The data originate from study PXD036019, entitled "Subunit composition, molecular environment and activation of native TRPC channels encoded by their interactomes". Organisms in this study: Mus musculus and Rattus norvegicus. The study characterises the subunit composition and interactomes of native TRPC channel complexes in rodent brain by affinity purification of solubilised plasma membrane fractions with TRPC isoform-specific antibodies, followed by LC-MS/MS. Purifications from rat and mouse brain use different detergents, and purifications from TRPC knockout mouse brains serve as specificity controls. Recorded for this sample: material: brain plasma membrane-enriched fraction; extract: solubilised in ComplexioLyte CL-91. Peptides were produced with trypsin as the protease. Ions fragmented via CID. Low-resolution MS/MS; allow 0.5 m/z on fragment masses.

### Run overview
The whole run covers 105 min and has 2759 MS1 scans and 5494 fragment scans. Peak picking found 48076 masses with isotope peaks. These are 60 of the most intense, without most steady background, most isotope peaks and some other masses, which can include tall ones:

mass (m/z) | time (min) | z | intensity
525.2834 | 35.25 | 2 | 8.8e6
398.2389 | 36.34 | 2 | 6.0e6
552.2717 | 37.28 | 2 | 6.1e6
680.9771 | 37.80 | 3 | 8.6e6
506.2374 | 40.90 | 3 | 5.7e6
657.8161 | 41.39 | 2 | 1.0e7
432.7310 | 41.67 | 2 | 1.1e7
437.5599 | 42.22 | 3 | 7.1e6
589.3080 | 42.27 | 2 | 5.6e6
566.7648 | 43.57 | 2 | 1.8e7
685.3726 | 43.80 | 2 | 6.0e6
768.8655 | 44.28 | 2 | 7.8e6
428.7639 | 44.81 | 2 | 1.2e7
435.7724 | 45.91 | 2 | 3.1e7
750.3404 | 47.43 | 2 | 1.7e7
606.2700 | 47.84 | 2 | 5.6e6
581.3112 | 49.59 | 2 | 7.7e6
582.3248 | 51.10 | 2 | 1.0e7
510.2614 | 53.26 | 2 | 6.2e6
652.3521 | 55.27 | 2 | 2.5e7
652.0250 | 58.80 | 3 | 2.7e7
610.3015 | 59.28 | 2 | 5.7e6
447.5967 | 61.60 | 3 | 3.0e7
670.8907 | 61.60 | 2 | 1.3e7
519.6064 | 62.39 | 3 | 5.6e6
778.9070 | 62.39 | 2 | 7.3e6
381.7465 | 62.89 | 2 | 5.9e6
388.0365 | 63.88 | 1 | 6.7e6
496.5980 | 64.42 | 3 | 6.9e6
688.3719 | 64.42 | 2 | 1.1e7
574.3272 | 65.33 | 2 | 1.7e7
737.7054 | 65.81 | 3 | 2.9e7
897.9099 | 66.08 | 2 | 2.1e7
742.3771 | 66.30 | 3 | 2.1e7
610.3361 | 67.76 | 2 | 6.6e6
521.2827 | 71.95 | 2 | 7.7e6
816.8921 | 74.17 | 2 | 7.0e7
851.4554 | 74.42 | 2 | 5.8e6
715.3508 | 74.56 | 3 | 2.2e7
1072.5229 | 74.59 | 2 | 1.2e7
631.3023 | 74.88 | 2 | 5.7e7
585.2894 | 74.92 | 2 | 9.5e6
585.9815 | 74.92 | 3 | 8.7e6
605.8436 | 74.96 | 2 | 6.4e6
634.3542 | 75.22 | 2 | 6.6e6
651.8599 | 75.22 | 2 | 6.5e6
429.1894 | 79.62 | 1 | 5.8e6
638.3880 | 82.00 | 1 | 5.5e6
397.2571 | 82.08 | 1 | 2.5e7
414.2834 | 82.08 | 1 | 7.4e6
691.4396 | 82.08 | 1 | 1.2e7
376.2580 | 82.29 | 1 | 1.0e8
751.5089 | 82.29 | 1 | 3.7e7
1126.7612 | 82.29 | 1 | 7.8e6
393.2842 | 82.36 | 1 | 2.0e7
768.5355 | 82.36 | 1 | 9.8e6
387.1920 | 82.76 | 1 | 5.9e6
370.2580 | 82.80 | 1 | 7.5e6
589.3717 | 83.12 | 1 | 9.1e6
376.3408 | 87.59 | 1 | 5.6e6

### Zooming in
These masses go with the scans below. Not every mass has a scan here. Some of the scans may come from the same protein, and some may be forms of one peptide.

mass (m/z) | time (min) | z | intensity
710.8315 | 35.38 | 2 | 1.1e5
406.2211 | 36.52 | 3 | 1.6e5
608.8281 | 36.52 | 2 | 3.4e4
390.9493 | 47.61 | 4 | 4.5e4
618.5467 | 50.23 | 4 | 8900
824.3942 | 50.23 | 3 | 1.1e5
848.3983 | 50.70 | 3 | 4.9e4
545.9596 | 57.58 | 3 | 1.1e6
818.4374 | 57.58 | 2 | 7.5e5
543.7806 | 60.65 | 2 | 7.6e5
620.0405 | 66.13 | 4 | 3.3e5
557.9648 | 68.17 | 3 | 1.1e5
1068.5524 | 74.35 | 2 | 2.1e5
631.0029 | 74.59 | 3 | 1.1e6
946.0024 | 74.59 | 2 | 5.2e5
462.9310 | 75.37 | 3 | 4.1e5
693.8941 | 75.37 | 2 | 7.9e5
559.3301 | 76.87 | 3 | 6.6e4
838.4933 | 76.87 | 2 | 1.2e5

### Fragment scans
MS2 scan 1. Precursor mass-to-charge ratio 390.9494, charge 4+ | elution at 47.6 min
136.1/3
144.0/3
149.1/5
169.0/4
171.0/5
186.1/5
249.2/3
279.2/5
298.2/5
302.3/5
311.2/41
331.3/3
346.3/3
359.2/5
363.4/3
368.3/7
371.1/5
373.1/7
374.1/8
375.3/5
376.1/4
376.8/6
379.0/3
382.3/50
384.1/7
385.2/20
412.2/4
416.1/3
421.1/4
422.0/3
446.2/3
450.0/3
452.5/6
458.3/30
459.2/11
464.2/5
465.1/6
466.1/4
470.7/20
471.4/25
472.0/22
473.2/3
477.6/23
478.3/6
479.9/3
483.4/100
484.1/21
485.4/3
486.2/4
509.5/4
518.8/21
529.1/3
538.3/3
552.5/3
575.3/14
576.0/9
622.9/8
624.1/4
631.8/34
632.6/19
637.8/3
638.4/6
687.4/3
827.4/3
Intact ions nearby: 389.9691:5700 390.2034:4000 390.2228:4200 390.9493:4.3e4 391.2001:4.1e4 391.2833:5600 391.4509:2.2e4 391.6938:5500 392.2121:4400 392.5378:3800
Annotation: y_3 = 371.1 | y_4 = 458.3 | y_5^2 = 311.2 | y_8^2 = 518.8 | y_9^2 = 575.3 | y_10^2 = 631.8 | y_12^3 = 483.4 | b_2 = 171.0 | b_4 = 412.2 | b_8^2 = 470.7 | imm(Y) = 136.1 | y_4 isotope = 459.2
Rank 1: IGQLIHYDYSSHK 99%
Protein: ST8 alpha-N-acetyl-neuraminide alpha-2,8-sialyltransferase 3 (St8sia3, G3V8D0)

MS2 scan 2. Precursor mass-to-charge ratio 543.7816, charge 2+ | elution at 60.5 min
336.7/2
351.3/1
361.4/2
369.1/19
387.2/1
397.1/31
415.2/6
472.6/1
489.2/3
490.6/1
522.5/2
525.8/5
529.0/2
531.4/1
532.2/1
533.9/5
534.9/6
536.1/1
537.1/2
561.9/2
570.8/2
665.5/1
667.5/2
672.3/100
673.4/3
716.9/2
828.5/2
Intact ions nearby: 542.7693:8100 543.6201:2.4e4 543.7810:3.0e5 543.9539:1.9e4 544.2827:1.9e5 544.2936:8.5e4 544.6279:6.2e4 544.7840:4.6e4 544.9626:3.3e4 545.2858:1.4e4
Annotation: y_5 = 672.3 | y_5^2 = 336.7 | y_7 = 828.5 | b_4 = 415.2 | b_4-H2O = 397.1 | prec-H2O^2 = 534.9 | y_5 isotope = 673.4
Rank 1: EEGVPTLWR 55%; other 45%
Protein: Mitochondrial 2-oxoglutarate/malate carrier protein (Slc25a11, P97700), if the peptide is right

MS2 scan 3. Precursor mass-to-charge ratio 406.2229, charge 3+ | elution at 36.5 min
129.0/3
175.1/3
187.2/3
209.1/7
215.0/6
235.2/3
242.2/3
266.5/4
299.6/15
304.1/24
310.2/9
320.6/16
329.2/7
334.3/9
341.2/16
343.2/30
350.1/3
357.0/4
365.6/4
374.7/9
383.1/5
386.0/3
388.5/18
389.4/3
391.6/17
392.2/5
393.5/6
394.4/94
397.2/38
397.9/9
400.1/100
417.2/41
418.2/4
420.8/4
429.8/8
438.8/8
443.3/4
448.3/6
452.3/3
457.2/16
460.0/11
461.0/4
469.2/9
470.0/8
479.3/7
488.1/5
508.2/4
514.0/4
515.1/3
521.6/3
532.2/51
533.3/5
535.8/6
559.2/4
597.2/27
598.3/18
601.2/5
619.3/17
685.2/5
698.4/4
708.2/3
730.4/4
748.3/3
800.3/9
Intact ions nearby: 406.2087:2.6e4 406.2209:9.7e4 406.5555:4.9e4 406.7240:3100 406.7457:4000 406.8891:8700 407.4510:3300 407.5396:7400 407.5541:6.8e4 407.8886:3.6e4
Annotation: y_1 = 175.1 | y_2 = 304.1 | y_3 = 417.2 | y_4 = 532.2 | y_5 = 619.3 | y_5^2 = 310.2 | y_6 = 748.3 | y_6^2 = 374.7 | y_7^2 = 438.8 | b_2 = 242.2 | b_3 = 341.2 | b_4 = 469.2 | b_5^2 = 299.6 | b_6^2 = 343.2 | b_7 = 800.3 | b_8^2 = 457.2 | y_7-H2O^2 = 429.8 | b_4-NH3 = 452.3 | b_6-H2O^2 = 334.3 | b_7-H2O^2 = 391.6 | y_3 isotope = 418.2 | y_4 isotope = 533.3
Rank 1: KIVQESDLER 99%
Protein: Alpha-1,3/1,6-mannosyltransferase ALG2 (Alg2, A6KJG8)

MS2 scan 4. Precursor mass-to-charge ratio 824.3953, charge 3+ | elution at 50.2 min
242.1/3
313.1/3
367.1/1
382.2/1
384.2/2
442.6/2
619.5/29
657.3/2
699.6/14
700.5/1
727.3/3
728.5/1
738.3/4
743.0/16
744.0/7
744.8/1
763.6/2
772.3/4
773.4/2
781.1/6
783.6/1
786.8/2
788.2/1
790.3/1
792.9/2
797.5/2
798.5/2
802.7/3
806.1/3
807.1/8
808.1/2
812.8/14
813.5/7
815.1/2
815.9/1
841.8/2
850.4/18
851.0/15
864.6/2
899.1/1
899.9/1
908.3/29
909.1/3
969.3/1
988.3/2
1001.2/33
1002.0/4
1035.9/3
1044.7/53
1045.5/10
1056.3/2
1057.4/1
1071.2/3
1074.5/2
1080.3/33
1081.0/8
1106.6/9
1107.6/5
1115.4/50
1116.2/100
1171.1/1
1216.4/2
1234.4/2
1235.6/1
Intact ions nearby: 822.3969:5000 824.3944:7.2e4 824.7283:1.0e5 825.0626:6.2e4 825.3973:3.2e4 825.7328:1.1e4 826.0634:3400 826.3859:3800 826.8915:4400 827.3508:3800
Annotation: y_7 = 727.3 | y_8^2 = 442.6 | y_11^2 = 619.5 | y_12^2 = 699.6 | y_13^2 = 743.0 | y_14^2 = 807.1 | y_15^2 = 850.4 | y_16^2 = 908.3 | y_17^2 = 1001.2 | y_18^2 = 1044.7 | y_19^2 = 1080.3 | y_20^2 = 1115.4 | b_2 = 242.1 | b_3 = 313.1 | b_7 = 772.3 | y_19-H2O^2 = 1071.2 | y_20-H2O^2 = 1106.6 | b_7 isotope = 773.4
Rank 1: LQAASWDSQSC[Carbamidomethyl]PQERPAGEVVR 99%
Protein: Modulator of VRAC current 1 (Mlc1, D4ABB2)

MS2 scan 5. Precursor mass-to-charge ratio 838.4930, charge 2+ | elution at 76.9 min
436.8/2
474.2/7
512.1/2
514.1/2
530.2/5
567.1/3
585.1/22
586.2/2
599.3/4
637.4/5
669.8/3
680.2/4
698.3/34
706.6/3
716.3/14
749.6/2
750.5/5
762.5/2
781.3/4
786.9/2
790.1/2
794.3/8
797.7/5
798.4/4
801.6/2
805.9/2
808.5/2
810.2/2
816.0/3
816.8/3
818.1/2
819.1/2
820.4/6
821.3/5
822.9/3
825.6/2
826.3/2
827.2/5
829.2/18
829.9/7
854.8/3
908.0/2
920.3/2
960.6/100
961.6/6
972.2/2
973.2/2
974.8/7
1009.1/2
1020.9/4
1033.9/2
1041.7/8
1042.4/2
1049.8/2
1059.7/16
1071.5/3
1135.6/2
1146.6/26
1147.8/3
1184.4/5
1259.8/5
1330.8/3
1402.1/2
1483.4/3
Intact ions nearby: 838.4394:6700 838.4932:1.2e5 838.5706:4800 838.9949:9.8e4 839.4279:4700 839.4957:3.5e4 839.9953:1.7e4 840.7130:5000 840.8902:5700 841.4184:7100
Annotation: y_4 = 474.2 | y_5 = 637.4 | y_6 = 750.5 | y_8 = 960.6 | y_9 = 1059.7 | y_10 = 1146.6 | y_11 = 1259.8 | y_12 = 1330.8 | b_5 = 530.2 | b_7 = 716.3 | y_9-H2O = 1041.7 | b_6-H2O = 599.3 | b_7-H2O = 698.3 | prec-H2O^2 = 829.2 | y_8 isotope = 961.6 | y_10 isotope = 1147.8
Rank 1: LTMALSVPLLYSLVR 99%
Protein: Transmembrane protein 121B (Tmem121b, Q99MX7, Mus musculus)

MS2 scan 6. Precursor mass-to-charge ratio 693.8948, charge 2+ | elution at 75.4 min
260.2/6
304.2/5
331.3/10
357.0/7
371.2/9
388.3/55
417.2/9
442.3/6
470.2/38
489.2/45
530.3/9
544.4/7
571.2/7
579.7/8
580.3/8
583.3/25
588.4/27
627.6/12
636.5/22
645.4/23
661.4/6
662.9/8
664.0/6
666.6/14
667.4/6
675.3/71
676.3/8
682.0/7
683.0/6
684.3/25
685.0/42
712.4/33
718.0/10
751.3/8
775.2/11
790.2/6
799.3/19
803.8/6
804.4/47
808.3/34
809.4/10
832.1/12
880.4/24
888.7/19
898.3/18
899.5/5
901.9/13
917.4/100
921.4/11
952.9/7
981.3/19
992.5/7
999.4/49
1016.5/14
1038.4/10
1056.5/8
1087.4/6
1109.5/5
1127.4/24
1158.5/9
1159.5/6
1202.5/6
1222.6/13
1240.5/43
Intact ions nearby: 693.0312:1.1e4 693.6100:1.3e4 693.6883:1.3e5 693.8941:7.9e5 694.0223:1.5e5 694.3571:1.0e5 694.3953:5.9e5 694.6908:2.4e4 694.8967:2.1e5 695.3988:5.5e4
Annotation: y_2 = 260.2 | y_5 = 588.4 | y_6 = 751.3 | y_7 = 888.7 | y_9 = 1158.5 | y_9^2 = 579.7 | b_6 = 799.3 | b_9 = 1127.4 | b_10 = 1240.5 | y_4-H2O = 442.3 | b_9-H2O = 1109.5 | b_10-H2O = 1222.6 | y_10^2 or b_5 = 636.5 | prec-H2O^2 = 685.0 | y_9 isotope = 1159.5
Rank 1: DLNRHYKTVLK 99%
Protein: Cytosolic carboxypeptidase 2 (Agbl2, Q8CDK2, Mus musculus)

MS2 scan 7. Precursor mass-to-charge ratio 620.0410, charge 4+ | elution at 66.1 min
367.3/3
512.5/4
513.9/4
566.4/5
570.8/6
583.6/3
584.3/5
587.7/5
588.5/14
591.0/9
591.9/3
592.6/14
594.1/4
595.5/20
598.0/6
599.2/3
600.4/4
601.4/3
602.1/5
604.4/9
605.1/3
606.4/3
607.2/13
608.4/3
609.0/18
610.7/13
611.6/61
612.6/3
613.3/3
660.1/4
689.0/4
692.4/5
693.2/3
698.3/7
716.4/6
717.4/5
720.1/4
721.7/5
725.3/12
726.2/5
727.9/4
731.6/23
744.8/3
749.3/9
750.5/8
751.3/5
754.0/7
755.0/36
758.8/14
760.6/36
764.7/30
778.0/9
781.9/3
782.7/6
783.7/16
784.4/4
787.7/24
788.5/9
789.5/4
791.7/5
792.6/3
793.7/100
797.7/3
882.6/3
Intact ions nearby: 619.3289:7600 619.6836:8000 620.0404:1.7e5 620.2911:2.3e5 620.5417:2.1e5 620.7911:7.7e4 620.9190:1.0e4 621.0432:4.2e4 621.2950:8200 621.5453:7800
Annotation: nothing assigned
Rank 1: unknown

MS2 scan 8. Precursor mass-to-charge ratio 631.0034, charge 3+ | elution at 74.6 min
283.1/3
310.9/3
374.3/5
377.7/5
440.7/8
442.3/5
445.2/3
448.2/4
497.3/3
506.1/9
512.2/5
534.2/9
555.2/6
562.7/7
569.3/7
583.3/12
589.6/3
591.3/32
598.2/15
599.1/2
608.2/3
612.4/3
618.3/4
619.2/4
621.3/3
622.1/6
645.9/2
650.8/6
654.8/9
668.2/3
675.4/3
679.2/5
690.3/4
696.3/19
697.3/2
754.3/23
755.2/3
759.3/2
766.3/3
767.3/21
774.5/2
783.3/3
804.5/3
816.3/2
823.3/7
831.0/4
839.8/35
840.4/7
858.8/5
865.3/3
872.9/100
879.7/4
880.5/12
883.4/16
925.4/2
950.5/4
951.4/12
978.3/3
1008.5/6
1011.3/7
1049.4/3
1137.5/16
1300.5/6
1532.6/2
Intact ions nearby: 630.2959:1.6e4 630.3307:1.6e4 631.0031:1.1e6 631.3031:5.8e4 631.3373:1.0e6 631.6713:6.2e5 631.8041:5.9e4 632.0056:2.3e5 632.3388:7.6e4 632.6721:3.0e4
Annotation: y_4 = 534.2 | y_5 = 591.3 | y_6 = 754.3 | y_6^2 = 377.7 | y_7 = 883.4 | y_7^2 = 442.3 | y_8 = 1011.3 | y_8^2 = 506.1 | y_9^2 = 562.7 | y_10^2 = 598.2 | y_11^2 = 654.8 | y_12^2 = 690.3 | y_14^2 = 783.3 | y_15^2 = 839.8 | b_5 = 512.2 | b_6 = 583.3 | b_7 = 696.3 | b_8 = 767.3 | b_9 = 880.5 | b_9^2 = 440.7 | b_10 = 1008.5 | b_11 = 1137.5 | b_11^2 = 569.3 | b_12 = 1300.5 | b_12^2 = 650.8 | b_14^2 = 759.3 | b_15^2 = 823.3 | b_16^2 = 872.9 | y_7-H2O = 865.3 | b_7 isotope = 697.3 | y_6 isotope = 755.2
Rank 1: LVLDAALALQEYGC[Carbamidomethyl]QVK 99%
Protein: Alpha-1,3/1,6-mannosyltransferase ALG2 (Alg2, A6KJG8)

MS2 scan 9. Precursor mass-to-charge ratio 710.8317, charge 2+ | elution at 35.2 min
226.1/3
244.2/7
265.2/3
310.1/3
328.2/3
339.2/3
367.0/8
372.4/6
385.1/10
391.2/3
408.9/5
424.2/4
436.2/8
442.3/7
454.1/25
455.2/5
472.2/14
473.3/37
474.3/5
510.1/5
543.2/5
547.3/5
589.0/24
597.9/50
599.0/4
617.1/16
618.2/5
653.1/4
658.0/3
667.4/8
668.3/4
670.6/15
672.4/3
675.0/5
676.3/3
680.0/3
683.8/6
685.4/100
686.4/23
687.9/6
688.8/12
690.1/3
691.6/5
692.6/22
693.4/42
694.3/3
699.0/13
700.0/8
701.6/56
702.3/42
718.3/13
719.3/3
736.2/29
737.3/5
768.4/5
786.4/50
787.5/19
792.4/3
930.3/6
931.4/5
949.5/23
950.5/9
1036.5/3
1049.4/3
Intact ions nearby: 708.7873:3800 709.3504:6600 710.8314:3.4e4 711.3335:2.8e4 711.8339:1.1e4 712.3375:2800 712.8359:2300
Annotation: y_2 = 244.2 | y_4 = 473.3 | y_6 = 685.4 | y_7 = 786.4 | y_8 = 949.5 | y_9 = 1036.5 | y_10^2 = 547.3 | y_11^2 = 597.9 | b_3 = 328.2 | b_4 = 385.1 | b_5 = 472.2 | b_7 = 736.2 | b_10 = 1049.4 | y_2-H2O = 226.1 | y_6-H2O = 667.4 | y_7-H2O = 768.4 | b_3-H2O = 310.1 | b_5-H2O = 454.1 | b_6-H2O = 617.1 | b_7-H2O = 718.3 | b_9-H2O = 930.3 | prec-H2O^2 = 701.6 | y_4 isotope = 474.3 | y_6 isotope = 686.4 | b_7 isotope = 737.3 | y_7 isotope = 787.5 | y_8 isotope = 950.5
Rank 1: [Gln->pyro-Glu]-QDTGSYTPDTKPK 99%
Protein: Modulator of VRAC current 1 (Mlc1, D4ABB2)

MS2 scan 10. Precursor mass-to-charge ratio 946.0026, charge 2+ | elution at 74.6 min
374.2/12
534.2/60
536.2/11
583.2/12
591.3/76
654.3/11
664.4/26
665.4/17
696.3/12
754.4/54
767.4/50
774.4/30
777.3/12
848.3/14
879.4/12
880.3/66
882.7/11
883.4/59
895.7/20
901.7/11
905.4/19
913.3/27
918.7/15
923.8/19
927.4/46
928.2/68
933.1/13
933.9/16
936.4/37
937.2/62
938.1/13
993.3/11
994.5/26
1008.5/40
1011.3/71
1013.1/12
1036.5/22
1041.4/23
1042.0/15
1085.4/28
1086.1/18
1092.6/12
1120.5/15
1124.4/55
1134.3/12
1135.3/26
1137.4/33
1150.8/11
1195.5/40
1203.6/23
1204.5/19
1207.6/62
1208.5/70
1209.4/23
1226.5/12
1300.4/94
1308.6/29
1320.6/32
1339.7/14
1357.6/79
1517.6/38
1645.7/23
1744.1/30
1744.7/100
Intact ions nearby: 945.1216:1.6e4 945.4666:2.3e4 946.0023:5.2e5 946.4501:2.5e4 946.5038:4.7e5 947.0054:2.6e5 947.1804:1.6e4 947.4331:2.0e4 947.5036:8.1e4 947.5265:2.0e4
Same neutral mass as scan 8, in a different charge state and at about the same time. Shared peaks include scan 8's b_9, b_10, b_11, y_4, y_5, y_6, y_7 and y_8.
Annotation: y_3 = 374.2 | y_4 = 534.2 | y_5 = 591.3 | y_6 = 754.4 | y_7 = 883.4 | y_8 = 1011.3 | y_9 = 1124.4 | y_10 = 1195.5 | y_11 = 1308.6 | b_6 = 583.2 | b_7 = 696.3 | b_8 = 767.4 | b_9 = 880.3 | b_10 = 1008.5 | b_11 = 1137.4 | b_13 = 1357.6 | b_14 = 1517.6 | b_15 = 1645.7 | b_16 = 1744.7 | y_8-H2O = 993.3 | y_14-H2O^2 = 774.4 | b_11-NH3 = 1120.5 | b_13-H2O = 1339.7 | prec-H2O^2 = 937.2
Rank 1: LVLDAALALQEYGC[Carbamidomethyl]QVK 99%
Protein: Alpha-1,3/1,6-mannosyltransferase ALG2 (Alg2, A6KJG8)

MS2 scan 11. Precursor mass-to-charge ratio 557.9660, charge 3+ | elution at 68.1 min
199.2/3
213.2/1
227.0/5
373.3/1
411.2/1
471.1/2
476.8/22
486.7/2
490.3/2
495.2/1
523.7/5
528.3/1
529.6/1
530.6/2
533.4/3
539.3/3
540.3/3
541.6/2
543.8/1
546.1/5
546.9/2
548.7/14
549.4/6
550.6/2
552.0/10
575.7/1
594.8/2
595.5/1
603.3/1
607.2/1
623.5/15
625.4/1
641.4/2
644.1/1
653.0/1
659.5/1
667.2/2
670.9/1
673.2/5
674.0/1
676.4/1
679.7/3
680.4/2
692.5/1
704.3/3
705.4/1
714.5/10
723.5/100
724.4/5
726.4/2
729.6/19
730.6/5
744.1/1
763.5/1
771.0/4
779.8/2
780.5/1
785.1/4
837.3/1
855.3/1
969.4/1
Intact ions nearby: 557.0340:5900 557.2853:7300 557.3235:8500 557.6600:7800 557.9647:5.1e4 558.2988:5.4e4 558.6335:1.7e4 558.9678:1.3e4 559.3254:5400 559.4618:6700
Annotation: y_4 = 490.3 | y_14^2 = 714.5 | y_14^3 = 476.8 | b_6 = 673.2 | b_2-NH3 = 227.0
Rank 1: ENSRDAALGLGPKSQK picked at isotope +1 50%; other 50%

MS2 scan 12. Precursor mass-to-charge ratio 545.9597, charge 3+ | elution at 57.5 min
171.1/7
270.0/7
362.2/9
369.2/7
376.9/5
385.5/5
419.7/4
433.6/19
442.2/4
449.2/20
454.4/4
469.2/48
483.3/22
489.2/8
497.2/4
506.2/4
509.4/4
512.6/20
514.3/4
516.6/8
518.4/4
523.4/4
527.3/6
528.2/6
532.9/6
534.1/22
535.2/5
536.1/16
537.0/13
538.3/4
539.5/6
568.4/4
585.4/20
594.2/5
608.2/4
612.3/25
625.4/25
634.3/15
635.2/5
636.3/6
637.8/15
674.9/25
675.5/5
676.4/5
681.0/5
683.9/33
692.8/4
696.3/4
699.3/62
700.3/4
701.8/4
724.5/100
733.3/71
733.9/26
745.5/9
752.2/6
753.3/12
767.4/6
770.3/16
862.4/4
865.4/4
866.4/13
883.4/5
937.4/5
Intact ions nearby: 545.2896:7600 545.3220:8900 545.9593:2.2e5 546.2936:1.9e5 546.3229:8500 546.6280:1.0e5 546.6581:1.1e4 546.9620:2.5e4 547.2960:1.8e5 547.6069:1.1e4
Annotation: y_3 = 362.2 | y_4 = 449.2 | y_5 = 612.3 | y_6 = 699.3 | y_7 = 770.3 | y_8 = 883.4 | y_8^2 = 442.2 | y_9^2 = 506.2 | y_12^2 = 634.3 | y_13^2 = 683.9 | y_14^2 = 733.3 | b_2 = 171.1 | b_4 = 369.2 | b_5 = 483.3 | b_9 = 866.4 | b_10 = 937.4 | b_10^2 = 469.2 | b_11^2 = 512.6 | b_13^2 = 637.8 | b_15^2 = 745.5 | y_8-H2O = 865.4 | y_13-H2O^2 = 674.9 | y_14-H2O^2 = 724.5 | b_12-H2O^2 = 585.4 | b_7 or y_12-H2O^2 = 625.4 | b_8 or y_7-NH3 = 753.3 | y_6 isotope = 700.3
Rank 1: AVVVNAAQLASYSQSK 99%
Protein: Mitochondrial 2-oxoglutarate/malate carrier protein (Slc25a11, P97700)

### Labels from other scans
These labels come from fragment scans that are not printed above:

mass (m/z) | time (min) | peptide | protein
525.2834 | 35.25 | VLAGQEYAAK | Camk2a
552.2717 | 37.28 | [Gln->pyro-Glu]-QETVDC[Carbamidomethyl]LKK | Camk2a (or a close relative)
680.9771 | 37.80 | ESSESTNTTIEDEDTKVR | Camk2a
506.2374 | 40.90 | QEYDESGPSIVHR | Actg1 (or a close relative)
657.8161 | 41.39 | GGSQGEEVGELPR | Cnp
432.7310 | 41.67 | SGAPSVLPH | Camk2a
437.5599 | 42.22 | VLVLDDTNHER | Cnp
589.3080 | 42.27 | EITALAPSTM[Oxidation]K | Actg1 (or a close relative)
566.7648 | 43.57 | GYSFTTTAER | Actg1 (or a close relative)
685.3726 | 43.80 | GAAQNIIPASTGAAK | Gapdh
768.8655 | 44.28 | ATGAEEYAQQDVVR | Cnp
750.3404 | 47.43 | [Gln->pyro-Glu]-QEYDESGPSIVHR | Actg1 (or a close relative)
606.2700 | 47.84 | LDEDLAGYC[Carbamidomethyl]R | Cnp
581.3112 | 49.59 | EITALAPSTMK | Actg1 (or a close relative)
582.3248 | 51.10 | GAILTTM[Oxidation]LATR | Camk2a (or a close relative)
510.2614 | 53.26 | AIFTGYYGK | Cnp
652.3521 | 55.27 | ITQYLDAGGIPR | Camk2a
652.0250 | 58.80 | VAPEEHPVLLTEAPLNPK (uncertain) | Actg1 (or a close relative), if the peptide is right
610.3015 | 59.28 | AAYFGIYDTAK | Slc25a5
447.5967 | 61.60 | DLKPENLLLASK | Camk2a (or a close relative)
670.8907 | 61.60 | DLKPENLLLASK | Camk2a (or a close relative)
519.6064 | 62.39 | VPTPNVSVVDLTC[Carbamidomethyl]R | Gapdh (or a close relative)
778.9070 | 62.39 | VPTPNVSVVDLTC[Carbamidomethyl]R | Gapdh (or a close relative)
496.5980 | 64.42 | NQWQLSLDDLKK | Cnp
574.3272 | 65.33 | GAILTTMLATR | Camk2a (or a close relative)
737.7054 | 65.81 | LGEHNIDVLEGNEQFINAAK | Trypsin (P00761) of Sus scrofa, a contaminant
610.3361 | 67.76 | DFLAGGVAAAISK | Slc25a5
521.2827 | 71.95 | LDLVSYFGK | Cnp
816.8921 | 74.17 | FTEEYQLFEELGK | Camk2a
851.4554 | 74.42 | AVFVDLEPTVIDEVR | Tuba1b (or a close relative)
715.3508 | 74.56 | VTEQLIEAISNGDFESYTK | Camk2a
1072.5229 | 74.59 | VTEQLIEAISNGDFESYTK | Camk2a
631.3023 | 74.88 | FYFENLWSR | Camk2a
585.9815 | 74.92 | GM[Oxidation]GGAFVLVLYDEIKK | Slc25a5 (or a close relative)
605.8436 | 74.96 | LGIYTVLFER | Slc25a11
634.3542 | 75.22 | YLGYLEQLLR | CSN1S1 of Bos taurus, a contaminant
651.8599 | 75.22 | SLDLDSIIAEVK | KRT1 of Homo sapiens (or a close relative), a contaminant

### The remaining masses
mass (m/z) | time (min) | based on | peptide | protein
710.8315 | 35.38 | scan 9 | [Gln->pyro-Glu]-QDTGSYTPDTKPK | Mlc1
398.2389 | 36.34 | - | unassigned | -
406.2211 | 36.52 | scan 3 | KIVQESDLER | Alg2
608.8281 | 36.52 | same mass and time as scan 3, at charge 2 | KIVQESDLER | Alg2
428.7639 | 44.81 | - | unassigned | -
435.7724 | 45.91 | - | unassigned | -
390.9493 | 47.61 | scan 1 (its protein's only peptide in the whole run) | IGQLIHYDYSSHK | St8sia3 (rests on one peptide)
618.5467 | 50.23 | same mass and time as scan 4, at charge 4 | LQAASWDSQSC[Carbamidomethyl]PQERPAGEVVR | Mlc1
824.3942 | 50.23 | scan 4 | LQAASWDSQSC[Carbamidomethyl]PQERPAGEVVR | Mlc1
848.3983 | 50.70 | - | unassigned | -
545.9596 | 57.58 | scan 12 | AVVVNAAQLASYSQSK | Slc25a11
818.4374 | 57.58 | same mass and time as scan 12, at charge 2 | AVVVNAAQLASYSQSK | Slc25a11
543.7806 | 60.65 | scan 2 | EEGVPTLWR (uncertain) | Slc25a11, if the peptide is right
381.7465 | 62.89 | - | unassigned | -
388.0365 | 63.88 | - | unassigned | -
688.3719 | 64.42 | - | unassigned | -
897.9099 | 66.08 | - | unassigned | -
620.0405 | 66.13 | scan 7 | unassigned | -
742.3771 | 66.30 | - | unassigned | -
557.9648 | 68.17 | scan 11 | ENSRDAALGLGPKSQK picked at isotope +1 (uncertain) | -
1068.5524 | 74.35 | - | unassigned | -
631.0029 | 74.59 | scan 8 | LVLDAALALQEYGC[Carbamidomethyl]QVK | Alg2
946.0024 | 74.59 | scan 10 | LVLDAALALQEYGC[Carbamidomethyl]QVK | Alg2
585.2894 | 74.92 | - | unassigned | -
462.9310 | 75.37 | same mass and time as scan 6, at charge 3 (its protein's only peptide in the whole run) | DLNRHYKTVLK | Agbl2 (rests on one peptide)
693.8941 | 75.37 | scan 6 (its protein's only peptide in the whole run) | DLNRHYKTVLK | Agbl2 (rests on one peptide)
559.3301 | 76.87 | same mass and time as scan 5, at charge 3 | LTMALSVPLLYSLVR | Tmem121b
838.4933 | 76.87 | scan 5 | LTMALSVPLLYSLVR | Tmem121b
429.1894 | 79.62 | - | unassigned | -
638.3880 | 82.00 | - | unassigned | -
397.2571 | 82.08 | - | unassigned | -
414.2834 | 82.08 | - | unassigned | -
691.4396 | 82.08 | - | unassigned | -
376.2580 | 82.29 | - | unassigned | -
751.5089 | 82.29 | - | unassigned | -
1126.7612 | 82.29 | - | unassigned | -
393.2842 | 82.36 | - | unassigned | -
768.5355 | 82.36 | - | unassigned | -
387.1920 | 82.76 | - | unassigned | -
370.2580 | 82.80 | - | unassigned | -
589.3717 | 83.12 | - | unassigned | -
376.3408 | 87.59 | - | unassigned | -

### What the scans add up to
- Scans 3, 8 and 10: 2 peptides of Alpha-1,3/1,6-mannosyltransferase ALG2 (Alg2, A6KJG8). These scans cover residues 32-48 and 286-295 of its 415 residues.
- Scans 4 and 9: 2 peptides of Modulator of VRAC current 1 (Mlc1, D4ABB2). These scans cover residues 53-65 and 376-397 of its 418 residues.